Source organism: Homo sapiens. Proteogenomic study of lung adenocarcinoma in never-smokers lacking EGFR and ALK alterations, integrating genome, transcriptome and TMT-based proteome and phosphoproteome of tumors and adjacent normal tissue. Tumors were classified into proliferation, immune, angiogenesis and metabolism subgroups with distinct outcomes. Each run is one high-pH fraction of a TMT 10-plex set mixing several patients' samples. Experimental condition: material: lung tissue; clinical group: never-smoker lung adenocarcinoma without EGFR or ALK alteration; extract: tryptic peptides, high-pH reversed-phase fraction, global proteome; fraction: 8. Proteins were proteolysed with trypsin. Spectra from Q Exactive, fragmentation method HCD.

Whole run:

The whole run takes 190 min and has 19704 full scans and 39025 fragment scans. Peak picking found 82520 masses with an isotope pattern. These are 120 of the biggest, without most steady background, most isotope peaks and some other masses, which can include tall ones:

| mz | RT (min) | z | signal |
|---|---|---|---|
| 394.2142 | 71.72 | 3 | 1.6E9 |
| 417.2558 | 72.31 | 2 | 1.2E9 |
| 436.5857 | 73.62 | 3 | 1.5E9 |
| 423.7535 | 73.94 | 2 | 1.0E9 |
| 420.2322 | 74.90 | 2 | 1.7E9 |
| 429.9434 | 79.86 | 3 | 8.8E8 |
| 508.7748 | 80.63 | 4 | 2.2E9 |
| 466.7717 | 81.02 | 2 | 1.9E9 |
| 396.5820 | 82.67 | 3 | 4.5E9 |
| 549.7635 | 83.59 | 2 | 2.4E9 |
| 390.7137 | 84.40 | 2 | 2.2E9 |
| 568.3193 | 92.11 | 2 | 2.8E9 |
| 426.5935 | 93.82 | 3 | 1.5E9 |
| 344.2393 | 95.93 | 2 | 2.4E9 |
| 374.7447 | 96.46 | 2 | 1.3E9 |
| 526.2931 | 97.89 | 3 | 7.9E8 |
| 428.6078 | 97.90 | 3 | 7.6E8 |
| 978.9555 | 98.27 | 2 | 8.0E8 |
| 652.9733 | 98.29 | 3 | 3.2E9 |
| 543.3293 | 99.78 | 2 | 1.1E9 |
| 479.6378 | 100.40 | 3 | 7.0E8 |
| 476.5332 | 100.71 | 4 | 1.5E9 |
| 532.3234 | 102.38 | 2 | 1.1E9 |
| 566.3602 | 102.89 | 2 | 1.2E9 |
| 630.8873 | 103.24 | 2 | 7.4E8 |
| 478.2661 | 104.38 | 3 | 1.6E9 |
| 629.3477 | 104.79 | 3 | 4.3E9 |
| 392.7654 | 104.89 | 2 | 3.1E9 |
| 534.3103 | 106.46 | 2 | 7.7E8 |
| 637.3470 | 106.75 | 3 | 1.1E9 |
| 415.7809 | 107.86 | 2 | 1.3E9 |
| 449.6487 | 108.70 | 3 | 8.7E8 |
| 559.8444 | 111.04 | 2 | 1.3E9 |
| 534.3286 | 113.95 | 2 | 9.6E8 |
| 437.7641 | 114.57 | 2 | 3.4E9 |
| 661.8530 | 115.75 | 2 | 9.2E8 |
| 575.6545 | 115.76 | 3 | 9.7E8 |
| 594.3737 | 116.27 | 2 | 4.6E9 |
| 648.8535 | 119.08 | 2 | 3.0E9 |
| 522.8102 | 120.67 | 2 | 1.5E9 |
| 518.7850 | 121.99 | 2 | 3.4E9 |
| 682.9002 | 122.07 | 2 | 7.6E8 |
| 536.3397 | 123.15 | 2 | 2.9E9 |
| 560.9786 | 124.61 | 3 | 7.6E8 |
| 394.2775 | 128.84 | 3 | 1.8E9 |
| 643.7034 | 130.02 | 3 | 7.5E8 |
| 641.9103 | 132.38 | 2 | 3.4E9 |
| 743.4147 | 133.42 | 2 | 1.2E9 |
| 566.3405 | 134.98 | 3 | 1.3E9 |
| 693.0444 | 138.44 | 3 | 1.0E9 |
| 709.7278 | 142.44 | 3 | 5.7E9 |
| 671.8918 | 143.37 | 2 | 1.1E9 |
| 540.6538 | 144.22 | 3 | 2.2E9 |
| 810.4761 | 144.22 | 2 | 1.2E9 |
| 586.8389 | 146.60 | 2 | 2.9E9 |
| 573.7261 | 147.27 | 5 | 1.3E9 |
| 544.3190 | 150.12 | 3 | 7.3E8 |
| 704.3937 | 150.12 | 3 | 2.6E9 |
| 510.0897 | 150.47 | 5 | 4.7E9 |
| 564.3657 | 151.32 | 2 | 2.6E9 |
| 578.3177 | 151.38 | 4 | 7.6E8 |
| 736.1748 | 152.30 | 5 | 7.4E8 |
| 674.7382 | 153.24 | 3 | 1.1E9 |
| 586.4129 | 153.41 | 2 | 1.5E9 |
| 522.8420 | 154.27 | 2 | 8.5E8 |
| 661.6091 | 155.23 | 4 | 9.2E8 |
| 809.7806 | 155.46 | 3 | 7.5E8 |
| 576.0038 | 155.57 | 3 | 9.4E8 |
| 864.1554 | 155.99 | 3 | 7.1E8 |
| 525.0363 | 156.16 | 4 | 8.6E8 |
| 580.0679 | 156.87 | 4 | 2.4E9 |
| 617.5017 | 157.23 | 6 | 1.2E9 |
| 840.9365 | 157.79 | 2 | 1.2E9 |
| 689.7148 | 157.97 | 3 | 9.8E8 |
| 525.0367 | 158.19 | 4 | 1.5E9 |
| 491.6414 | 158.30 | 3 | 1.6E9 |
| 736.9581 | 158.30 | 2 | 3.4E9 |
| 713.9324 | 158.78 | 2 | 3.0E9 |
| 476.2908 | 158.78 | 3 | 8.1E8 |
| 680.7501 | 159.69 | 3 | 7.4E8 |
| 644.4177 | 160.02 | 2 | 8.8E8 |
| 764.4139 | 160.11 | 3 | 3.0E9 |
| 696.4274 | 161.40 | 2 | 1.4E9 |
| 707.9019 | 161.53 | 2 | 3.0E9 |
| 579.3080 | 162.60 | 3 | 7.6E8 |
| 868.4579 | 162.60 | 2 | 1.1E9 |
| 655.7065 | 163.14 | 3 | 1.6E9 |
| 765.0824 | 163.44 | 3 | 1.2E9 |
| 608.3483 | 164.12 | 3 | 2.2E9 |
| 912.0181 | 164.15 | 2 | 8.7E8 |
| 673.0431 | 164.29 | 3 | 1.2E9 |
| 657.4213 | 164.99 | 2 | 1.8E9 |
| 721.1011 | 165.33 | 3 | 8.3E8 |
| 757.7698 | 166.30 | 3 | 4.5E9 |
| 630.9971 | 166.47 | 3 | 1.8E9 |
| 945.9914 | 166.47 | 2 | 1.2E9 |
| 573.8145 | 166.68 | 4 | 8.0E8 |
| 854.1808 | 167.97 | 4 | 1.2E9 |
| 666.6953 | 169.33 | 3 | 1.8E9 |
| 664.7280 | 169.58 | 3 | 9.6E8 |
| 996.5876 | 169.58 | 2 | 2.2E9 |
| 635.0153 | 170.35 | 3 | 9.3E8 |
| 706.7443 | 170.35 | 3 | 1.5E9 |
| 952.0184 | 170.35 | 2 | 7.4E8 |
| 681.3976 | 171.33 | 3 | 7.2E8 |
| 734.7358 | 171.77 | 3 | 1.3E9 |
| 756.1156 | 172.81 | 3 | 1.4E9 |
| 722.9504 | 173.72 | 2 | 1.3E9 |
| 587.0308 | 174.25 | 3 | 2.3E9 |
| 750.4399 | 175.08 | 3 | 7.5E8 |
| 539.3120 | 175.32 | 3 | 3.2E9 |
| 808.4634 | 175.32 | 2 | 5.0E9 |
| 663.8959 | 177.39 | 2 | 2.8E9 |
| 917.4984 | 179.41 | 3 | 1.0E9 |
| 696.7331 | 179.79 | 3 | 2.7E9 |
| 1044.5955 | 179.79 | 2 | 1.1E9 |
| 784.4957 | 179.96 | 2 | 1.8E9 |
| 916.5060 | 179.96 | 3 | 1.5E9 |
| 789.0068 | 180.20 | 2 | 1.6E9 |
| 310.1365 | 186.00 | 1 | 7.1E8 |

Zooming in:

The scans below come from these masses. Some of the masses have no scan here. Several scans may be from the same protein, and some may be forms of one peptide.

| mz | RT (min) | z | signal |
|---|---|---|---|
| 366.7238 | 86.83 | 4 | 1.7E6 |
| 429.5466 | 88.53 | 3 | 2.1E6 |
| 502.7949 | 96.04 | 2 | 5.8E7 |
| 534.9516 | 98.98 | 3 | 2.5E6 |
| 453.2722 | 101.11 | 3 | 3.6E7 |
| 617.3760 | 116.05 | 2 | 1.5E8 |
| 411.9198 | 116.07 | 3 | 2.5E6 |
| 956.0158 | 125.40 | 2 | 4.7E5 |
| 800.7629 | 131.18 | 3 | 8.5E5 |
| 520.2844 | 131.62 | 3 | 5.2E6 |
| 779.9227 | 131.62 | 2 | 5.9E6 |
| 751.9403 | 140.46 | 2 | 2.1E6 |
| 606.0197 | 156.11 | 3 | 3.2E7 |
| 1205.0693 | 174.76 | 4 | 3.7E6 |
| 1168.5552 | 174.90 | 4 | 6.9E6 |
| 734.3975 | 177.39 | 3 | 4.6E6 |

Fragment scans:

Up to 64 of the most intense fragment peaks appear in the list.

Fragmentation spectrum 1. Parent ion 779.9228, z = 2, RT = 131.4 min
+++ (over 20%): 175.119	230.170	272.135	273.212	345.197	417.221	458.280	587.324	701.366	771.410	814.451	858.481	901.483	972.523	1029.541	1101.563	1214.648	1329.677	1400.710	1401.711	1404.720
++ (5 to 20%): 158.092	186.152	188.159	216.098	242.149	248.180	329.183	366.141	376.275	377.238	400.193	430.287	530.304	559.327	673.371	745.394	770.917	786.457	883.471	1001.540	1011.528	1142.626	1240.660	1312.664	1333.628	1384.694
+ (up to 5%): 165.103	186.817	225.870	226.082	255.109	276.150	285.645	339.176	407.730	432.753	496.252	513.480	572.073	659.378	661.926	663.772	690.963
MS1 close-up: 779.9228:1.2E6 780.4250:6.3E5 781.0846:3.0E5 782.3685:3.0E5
Annotated peaks:
y1 +R	175.119
y3 +QN	417.221
y4 +I	530.304
y6 +SQ	745.394
y7 +L	858.481
y8 +N	972.523
y9 +E	1101.563
y10 +L	1214.648
b1 +(tmt)-D	345.197
b2 +L	458.280
b3 +E	587.324
b4 +N	701.366
b5 +L	814.451
b6 +S	901.483
b7 +Q	1029.541
b8 +I	1142.626
y1-17	158.092
y2-17	272.135
y3-17	400.193
b6-18	883.471
b7-18	1011.528
a2	430.287
a3	559.327
a4	673.371
a5	786.457
a7	1001.540
precursor-18^2+	770.917
precursor-17^2+	771.410
int. SQ	216.098
int. QI	242.149
int. LSQ	329.183
whole tag	230.170
Top candidate: (tmt)-DLENLSQIQNR, high, 99%

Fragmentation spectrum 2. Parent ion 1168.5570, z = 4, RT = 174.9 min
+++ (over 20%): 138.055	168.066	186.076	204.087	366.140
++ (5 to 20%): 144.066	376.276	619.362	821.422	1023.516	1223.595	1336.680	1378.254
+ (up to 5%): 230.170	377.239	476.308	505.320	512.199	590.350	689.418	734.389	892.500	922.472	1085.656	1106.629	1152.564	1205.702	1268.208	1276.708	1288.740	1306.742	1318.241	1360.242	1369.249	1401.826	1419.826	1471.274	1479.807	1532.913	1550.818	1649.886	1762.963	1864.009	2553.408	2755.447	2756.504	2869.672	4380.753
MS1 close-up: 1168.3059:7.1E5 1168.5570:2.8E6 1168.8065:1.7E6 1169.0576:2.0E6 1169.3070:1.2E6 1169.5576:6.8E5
Annotated peaks:
y1 +K(tmt)	376.276
y2 +E	505.320
y3 +N	619.362
y4 +D	734.389
y5 +S	821.422
y6 +T	922.472
y7 +T	1023.516
y8 +E	1152.564
y9 +A	1223.595
y10 +L	1336.680
y12 +TI	1550.818
y13 +V	1649.886
y14 +I	1762.963
y15 +T	1864.009
b1 +(tmt)-F	377.239
b2 +V	476.308
b3 +N	590.350
b4 +V	689.418
b8-18	1085.656
ox HexNAc fragment	138.055
ox HexNAc fragment	144.066
ox HexNAc-2H2O	168.066
ox HexNAc-H2O	186.076
ox HexNAc	204.087
ox HexHexNAc	366.140
ox HexHexNAcFuc	512.199
Y0^2+	1276.708
Y1^2+	1378.254
Y2^2+	1479.807
whole tag	230.170
Top candidate: (tmt)-FVNVTIVTILAETTSDNEK(tmt), glycosylated (about 2118 Da of glycan, composition uncertain), taking the precursor as the M+1 isotope peak, fairly high, 90%

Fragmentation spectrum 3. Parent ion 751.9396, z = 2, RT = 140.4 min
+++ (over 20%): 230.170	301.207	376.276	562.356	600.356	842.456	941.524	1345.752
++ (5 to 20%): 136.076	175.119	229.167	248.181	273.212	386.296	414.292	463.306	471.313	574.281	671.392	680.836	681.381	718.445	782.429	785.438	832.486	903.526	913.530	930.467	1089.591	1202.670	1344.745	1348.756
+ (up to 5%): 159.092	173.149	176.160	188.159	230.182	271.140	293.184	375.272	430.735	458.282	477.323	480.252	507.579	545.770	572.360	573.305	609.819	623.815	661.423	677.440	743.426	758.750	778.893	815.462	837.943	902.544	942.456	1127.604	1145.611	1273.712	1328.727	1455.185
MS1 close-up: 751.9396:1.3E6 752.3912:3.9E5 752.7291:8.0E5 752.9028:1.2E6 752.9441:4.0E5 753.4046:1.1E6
Annotated peaks:
y1 +K(tmt)	376.276
y2 +W	562.356
y3 +V	661.423
y4 +G	718.445
y5 +N	832.486
y6 +A	903.526
y8 +GE	1089.591
y9 +L	1202.670
b1 +(tmt)-A	301.207
b2 +L	414.292
b3 +G	471.313
b4 +E	600.356
b5 +A	671.392
b6 +N	785.438
b7 +G	842.456
b8 +V	941.524
b9 +W	1127.604
y5-17	815.462
a1	273.212
a2	386.296
a4	572.360
a8	913.530
precursor-17^2+	743.426
int. NGV	271.140
imm. W	159.092
whole tag	230.170
Top candidate: (tmt)-ALGEANGVWK(tmt), high, 99%

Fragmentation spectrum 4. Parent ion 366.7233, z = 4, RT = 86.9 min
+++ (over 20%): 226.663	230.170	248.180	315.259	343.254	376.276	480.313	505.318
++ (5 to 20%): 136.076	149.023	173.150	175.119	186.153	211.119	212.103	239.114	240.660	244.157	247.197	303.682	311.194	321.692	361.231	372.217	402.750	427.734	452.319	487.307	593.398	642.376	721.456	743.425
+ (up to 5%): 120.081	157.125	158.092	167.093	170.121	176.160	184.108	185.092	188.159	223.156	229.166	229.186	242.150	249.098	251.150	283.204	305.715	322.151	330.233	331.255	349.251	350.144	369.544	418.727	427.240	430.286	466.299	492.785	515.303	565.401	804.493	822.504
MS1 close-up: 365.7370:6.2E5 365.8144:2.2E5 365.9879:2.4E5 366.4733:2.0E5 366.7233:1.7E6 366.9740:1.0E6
Annotated peaks:
y1 +K(tmt)	376.276
y2 +E	505.318
y3 +H	642.376
y3^2+	321.692
y4 +T	743.425
y4^2+	372.217
y6^2+ +IQ	492.785
b1 +(tmt)-L	343.254
b2 +H	480.313
b2^2+	240.660
b3 +I	593.398
b4 +Q	721.456
b4^2+	361.231
b5 +T	822.504
y2-18	487.307
y2-18^2+	244.157
y5-18^2+	427.240
y5-17^2+	427.734
b5-18	804.493
b5-18^2+	402.750
a1	315.259
a2	452.319
a3	565.401
int. TH-28	211.119
int. HI-28	223.156
int. TH	239.114
int. IQ	242.150
int. HI	251.150
whole tag	230.170
Top candidate: (tmt)-LHIQTHEK(tmt), high, 99%

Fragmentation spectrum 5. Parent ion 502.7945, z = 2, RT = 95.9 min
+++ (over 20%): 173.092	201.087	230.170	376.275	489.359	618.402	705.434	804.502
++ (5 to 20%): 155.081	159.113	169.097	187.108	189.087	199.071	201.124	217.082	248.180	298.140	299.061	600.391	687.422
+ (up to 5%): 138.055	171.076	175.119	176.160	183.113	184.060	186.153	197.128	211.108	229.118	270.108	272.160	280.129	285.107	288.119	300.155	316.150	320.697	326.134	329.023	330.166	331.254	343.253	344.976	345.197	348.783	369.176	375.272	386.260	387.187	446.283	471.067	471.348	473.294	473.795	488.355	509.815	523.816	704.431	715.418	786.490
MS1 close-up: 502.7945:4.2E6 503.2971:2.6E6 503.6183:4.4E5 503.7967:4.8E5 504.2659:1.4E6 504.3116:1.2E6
Annotated peaks:
y1 +K(tmt)	376.275
y2 +L	489.359
y3 +E	618.402
y4 +S	705.434
y5 +V	804.502
b2 +AE	201.087
b3 +V	300.155
b4 +S	387.187
y2-18	471.348
y3-18	600.391
y4-18	687.422
y5-18	786.490
b4-18	369.176
a2	173.092
a3	272.160
int. VS-28	159.113
int. VS-18	169.097
int. VS	187.108
int. SE-28	189.087
int. SE-18	199.071
int. EV-28	201.124
int. EV-18	211.108
int. SE	217.082
int. EV	229.118
int. EVS-18	298.140
int. EVS	316.150
int. SEL	330.166
whole tag	230.170
Top candidate: AEVSELK(tmt), high, 98%

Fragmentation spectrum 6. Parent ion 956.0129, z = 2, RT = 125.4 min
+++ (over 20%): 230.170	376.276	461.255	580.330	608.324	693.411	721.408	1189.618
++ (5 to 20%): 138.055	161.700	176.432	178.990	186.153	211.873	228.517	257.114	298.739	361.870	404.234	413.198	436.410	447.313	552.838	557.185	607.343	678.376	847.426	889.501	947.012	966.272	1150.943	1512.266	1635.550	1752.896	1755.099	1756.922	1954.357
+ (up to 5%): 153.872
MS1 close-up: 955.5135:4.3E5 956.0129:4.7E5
Annotated peaks:
y1 +K(tmt)	376.276
y2 +A	447.313
y3 +C(cam)	607.343
y4 +A	678.376
y9	1189.618
b2 +(tmt)-SS	404.234
b3 +G	461.255
b4 +F	608.324
b5 +L	721.408
b7 +PA	889.501
a4	580.330
a5	693.411
whole tag	230.170
Top candidate: (tmt)-SSGFLPASQQAC(cam)AK(tmt) isolated at M+1, high, 99%

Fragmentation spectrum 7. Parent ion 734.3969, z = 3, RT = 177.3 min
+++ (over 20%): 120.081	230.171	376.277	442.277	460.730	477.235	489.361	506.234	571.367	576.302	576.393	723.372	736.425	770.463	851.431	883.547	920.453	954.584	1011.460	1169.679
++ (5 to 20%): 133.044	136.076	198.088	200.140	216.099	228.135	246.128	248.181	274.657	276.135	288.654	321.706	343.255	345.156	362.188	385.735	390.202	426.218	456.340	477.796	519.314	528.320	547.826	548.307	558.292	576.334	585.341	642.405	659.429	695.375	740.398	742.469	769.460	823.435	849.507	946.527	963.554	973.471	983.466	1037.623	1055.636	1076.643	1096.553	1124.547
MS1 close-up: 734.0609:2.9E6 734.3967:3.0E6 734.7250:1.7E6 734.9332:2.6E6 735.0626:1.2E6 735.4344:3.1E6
Annotated peaks:
y1 +K(tmt)	376.277
y2 +L	489.361
y3 +S	576.393
y4 +C(cam)	736.425
y5 +L	849.507
y6 +N	963.554
y7 +L	1076.643
b1 +(tmt)-C(cam)	390.202
b2 +S	477.235
b3 +V	576.302
b4 +F	723.372
b5 +Q	851.431
b6 +C(cam)	1011.460
b7 +L	1124.547
y6-17	946.527
b3-18	558.292
a3	548.307
a4	695.375
a5	823.435
a6	983.466
a7	1096.553
int. LN-28	200.140
int. LN	228.135
int. FQ	276.135
imm. F	120.081
imm. C(cam)	133.044
whole tag	230.171
Top candidate: (tmt)-C(cam)SVFQC(cam)LLNLC(cam)SLK(tmt) isolated at M+1, high, 99%

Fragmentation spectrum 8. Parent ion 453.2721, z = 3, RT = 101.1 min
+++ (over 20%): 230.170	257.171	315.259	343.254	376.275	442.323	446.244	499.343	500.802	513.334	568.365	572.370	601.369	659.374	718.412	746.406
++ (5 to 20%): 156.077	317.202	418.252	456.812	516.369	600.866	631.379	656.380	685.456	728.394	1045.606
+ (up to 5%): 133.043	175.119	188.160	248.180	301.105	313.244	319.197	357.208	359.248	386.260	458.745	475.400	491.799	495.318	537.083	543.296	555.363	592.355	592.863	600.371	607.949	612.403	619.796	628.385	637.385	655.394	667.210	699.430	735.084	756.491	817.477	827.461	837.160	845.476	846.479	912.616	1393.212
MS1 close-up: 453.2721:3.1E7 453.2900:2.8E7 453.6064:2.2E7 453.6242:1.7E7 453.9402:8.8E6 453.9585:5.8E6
Annotated peaks:
y1 +K(tmt)	376.275
y2 +H	513.334
y2^2+	257.171
y3 +V	612.403
y4 +S	699.430
y6^2+ +GC(cam)	458.745
b1 +(tmt)-I	343.254
b2 +V	442.323
b3 +G	499.343
b4 +C(cam)	659.374
b5 +S	746.406
b6 +V	845.476
y1-17	359.248
b5-18	728.394
b6-18	827.461
a1	315.259
a4	631.379
a5	718.412
a6	817.477
imm. C(cam)	133.043
whole tag	230.170
b6 iso1	846.479
Top candidate: (tmt)-IVGC(cam)SVHK(tmt), high, 99%

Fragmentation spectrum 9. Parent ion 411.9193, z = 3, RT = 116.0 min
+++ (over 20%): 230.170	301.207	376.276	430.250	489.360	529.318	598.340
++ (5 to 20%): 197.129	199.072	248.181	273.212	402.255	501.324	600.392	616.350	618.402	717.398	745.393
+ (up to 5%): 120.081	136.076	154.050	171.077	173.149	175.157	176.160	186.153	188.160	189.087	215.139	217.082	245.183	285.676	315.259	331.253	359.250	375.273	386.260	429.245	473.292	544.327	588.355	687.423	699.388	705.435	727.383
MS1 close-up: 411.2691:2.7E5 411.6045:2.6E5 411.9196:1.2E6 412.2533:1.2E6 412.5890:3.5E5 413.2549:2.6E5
Against scan 5, this peptide measures about 229.16 Da heavier. The peaks in common include that scan's y1, y2, y3 and y4. Moved by the same mass: that scan's b2 to 430.250, b3 to 529.318, b4 to 616.350.
Annotated peaks:
y1 +K(tmt)	376.276
y2 +L	489.360
y2^2+	245.183
y3 +E	618.402
y4 +S	705.435
b1 +(tmt)-A	301.207
b2 +E	430.250
b3 +V	529.318
b4 +S	616.350
b5 +E	745.393
y1-17	359.250
y3-18	600.392
y4-18	687.423
b4-18	598.340
b5-18	727.383
a1	273.212
a2	402.255
a3	501.324
a4	588.355
a5	717.398
int. SE-28	189.087
int. SE-18	199.072
int. SE	217.082
whole tag	230.170
Top candidate: (tmt)-AEVSELK(tmt), high, 99%

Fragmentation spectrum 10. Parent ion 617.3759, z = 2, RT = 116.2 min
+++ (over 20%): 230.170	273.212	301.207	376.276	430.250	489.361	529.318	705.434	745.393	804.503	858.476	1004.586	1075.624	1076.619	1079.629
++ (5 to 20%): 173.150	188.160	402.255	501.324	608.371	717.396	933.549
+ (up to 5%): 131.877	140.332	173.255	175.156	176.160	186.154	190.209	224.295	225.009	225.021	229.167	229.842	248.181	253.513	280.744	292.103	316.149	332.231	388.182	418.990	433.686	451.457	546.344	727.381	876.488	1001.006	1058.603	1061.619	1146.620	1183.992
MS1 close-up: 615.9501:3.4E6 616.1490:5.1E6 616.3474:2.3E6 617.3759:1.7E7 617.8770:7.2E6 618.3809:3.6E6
The same neutral mass as scan 9, in a different charge state and at about the same time. Recurring here: scan 9's b1, b2, b3, b5, y1, y2 and y4.
Annotated peaks:
y1 +K(tmt)	376.276
y2 +L	489.361
y4 +SE	705.434
y5 +V	804.503
y6 +E	933.549
b1 +(tmt)-A	301.207
b2 +E	430.250
b3 +V	529.318
b5 +SE	745.393
b6 +L	858.476
b5-18	727.381
a1	273.212
a2	402.255
a3	501.324
a5	717.396
precursor-18^2+	608.371
int. EVS	316.149
whole tag	230.170
Top candidate: (tmt)-AEVSELK(tmt), fairly high, 95%

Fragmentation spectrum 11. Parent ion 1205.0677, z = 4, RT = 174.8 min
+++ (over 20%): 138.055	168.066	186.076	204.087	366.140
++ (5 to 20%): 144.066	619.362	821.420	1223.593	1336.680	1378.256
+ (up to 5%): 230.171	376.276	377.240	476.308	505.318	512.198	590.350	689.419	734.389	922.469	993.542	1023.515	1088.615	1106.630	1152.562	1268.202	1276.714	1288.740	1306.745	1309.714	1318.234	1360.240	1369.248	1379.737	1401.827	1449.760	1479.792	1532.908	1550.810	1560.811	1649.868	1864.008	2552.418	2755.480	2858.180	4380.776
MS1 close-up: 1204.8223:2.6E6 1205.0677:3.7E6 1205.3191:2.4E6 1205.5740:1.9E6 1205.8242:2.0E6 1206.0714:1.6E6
Annotated peaks:
y1 +K(tmt)	376.276
y2 +E	505.318
y3 +N	619.362
y4 +D	734.389
y5 +S	821.420
y6 +T	922.469
y7 +T	1023.515
y8 +E	1152.562
y9 +A	1223.593
y10 +L	1336.680
y11 +I	1449.760
y12 +T	1550.810
y13 +V	1649.868
y15 +TI	1864.008
b1 +(tmt)-F	377.240
b2 +V	476.308
b3 +N	590.350
b4 +V	689.419
ox HexNAc fragment	138.055
ox HexNAc fragment	144.066
ox HexNAc-2H2O	168.066
ox HexNAc-H2O	186.076
ox HexNAc	204.087
ox HexHexNAc	366.140
ox HexHexNAcFuc	512.198
Y0^2+	1276.714
Y1^2+	1378.256
Y2^2+	1479.792
Y3^2+	1560.811
Y0	2552.418
Y1	2755.480
whole tag	230.171
Top candidate: (tmt)-FVNVTIVTILAETTSDNEK(tmt) plus an N-glycan near 2264 Da; its composition is open, taking the precursor as the M+1 isotope peak, fairly high, 90%

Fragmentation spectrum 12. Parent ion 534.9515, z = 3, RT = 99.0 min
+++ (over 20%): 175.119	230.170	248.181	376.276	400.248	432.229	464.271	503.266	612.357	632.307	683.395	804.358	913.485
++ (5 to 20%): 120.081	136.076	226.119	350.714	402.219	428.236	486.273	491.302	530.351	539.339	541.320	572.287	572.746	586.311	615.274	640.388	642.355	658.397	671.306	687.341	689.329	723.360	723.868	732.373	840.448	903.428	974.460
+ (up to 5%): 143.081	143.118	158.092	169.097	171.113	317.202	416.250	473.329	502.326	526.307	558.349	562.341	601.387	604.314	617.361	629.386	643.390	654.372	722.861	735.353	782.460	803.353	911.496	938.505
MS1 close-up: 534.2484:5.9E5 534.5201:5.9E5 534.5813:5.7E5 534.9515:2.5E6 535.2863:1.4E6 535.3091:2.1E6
Annotated peaks:
y1 +R	175.119
y4 +LNR	558.349
y5 +A	629.386
y6^2+ +A	350.714
y7^2+ +V	400.248
y9^2+ +GD	486.273
y11^2+ +AE	586.311
b1 +(tmt)-S	317.202
b2 +D	432.229
b3 +A	503.266
b4 +E	632.307
b5 +G	689.329
b6 +D	804.358
b7 +V	903.428
b8 +A	974.460
y1-17	158.092
y3-17	428.236
y4-17	541.320
y5-17	612.357
y6-17	683.395
y7-17	782.460
a4	604.314
int. AA	143.081
int. VA-28	143.118
int. VA	171.113
whole tag	230.170
Top candidate: (tmt)-SDAEGDVAALNRR, high, 99%

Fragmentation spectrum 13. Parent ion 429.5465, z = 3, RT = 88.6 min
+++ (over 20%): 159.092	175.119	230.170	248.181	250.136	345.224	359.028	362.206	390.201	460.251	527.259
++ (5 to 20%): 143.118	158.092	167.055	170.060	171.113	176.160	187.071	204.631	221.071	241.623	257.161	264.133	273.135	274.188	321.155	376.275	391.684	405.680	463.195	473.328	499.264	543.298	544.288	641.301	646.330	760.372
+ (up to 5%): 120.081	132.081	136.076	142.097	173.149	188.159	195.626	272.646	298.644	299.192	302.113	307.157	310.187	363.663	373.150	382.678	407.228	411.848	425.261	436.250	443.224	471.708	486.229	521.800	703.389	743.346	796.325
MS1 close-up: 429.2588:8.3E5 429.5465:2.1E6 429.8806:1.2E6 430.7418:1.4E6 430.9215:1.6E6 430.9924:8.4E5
Annotated peaks:
y1 +R	175.119
y2 +V	274.188
y3 +A	345.224
y4 +D	460.251
y5 +W	646.330
y6 +N	760.372
b1 +(tmt)-C(cam)	390.201
b2 +H	527.259
b2^2+	264.133
b3 +N	641.301
b3^2+	321.155
b5^2+ +WD	471.708
y1-17	158.092
y2-17	257.161
y4-17	443.224
y6-17	743.346
b4-17^2+	405.680
b5-17^2+	463.195
a1	362.206
a2	499.264
int. AV-28	143.118
int. AV	171.113
int. DA	187.071
int. WD	302.113
int. WDA	373.150
imm. W	159.092
whole tag	230.170
Top candidate: (tmt)-C(cam)HNWDAVR, high, 99%

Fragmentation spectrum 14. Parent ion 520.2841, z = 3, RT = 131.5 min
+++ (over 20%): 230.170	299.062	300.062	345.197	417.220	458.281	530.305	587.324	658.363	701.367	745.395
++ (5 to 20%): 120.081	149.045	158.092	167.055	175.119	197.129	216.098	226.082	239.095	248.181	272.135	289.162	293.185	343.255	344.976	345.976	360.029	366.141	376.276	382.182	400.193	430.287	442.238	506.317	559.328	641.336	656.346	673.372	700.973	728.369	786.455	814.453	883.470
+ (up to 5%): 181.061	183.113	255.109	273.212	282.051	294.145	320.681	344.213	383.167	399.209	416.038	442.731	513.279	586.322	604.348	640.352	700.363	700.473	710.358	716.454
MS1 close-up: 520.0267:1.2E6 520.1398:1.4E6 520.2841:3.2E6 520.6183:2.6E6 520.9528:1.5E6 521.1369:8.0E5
Same neutral mass as scan 1, at another charge and at about the same time. The peaks in common include scan 1's b2, b3, b4, b5, y1, y3, y4 and y6.
Annotated peaks:
y1 +R	175.119
y2 +N	289.162
y3 +Q	417.220
y4 +I	530.305
y5 +Q	658.363
y6 +S	745.395
b1 +(tmt)-D	345.197
b2 +L	458.281
b3 +E	587.324
b4 +N	701.367
b5 +L	814.453
y1-17	158.092
y2-17	272.135
y3-18	399.209
y3-17	400.193
y4-17	513.279
y5-17	641.336
y6-17	728.369
b6-18	883.470
a2	430.287
a3	559.328
a4	673.372
a5	786.455
int. SQ	216.098
whole tag	230.170
Top candidate: (tmt)-DLENLSQIQNR, high, 99%

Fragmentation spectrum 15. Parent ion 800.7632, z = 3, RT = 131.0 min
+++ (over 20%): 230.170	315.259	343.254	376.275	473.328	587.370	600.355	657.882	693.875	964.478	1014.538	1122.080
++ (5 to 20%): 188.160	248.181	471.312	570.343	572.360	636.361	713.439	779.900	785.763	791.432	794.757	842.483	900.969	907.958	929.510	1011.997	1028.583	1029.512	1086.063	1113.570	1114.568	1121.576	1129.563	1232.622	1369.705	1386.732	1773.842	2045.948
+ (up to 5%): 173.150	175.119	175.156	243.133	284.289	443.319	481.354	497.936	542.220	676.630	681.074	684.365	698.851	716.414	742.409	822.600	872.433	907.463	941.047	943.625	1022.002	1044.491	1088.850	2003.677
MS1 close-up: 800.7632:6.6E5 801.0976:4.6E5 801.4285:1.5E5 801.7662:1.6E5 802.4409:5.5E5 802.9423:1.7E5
Annotated peaks:
y1 +K(tmt)	376.275
y2 +P	473.328
y3 +N	587.370
y4 +E	716.414
y7 +PSN	1014.538
y8 +D	1129.563
y12^2+	779.900
y14^2+ +LE	900.969
y16^2+ +QE	1029.512
b1 +(tmt)-L	343.254
b2 +Q	471.312
b3 +E	600.355
b4 +L	713.439
b5 +E	842.483
b6 +S	929.510
b7 +V	1028.583
b9^2+ +SR	636.361
b10 +D	1386.732
b10^2+	693.875
b11^2+ +P	742.409
b14^2+ +SNE	907.463
b15^2+ +N	964.478
y3-17	570.343
b10-17	1369.705
a1	315.259
a2	443.319
a3	572.360
precursor-18^3+	794.757
int. EL	243.133
int. PSNEN	542.220
whole tag	230.170
b14^2+ iso1	907.958
Top candidate: (tmt)-LQELESVSRDPSNENPK(tmt), high, 99%

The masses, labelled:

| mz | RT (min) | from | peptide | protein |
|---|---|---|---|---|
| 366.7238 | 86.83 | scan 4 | (tmt)-LHIQTHEK(tmt) | RIGI |
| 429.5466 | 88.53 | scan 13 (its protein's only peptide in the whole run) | (tmt)-C(cam)HNWDAVR | RICTOR (rests on one peptide) |
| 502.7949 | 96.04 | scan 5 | AEVSELK(tmt) | TPM4 (or a close relative) |
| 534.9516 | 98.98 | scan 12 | (tmt)-SDAEGDVAALNRR | a variant or close relative of TPM4 |
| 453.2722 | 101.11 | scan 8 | (tmt)-IVGC(cam)SVHK(tmt) | HNRNPC (or a close relative) |
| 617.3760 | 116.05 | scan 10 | (tmt)-AEVSELK(tmt) | TPM4 (or a close relative) |
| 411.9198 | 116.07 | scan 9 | (tmt)-AEVSELK(tmt) | TPM4 (or a close relative) |
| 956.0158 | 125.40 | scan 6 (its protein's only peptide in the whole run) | (tmt)-SSGFLPASQQAC(cam)AK(tmt) isolated at M+1 | TMEM214 (rests on one peptide) |
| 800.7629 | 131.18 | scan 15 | (tmt)-LQELESVSRDPSNENPK(tmt) | RIGI |
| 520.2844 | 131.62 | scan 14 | (tmt)-DLENLSQIQNR | RIGI |
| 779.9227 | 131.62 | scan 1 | (tmt)-DLENLSQIQNR | RIGI |
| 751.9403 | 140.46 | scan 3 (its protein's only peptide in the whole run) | (tmt)-ALGEANGVWK(tmt) | TMEM214 (rests on one peptide) |
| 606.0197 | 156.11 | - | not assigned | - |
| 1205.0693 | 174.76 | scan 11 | (tmt)-FVNVTIVTILAETTSDNEK(tmt) plus an N-glycan near 2264 Da; its composition is open, taking the precursor as the M+1 isotope peak | MUC13 |
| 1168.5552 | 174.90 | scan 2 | (tmt)-FVNVTIVTILAETTSDNEK(tmt) plus an N-glycan near 2118 Da; its composition is open, taking the precursor as the M+1 isotope peak | MUC13 |
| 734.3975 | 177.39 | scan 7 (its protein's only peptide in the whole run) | (tmt)-C(cam)SVFQC(cam)LLNLC(cam)SLK(tmt) isolated at M+1 | RICTOR (rests on one peptide) |

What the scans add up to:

- Scans 1, 4, 14 and 15: 3 peptides of Antiviral innate immune response receptor RIG-I (RIGI, O95786). These scans cover residues 492-502, 594-610 and 781-788 of its 925 residues.
- Scans 3 and 6: 2 peptides of Transmembrane protein 214 (TMEM214, Q6NUQ4). These scans cover residues 37-46 and 518-531 of its 689 residues.
- Scans 5, 9, 10 and 12: 2 peptides of Tropomyosin alpha-4 chain (TPM4, P67936) or of its close relatives.
- Scans 7 and 13: 2 peptides of Rapamycin-insensitive companion of mTOR (RICTOR, Q6R327). These scans cover residues 679-692 and 987-994 of its 1708 residues.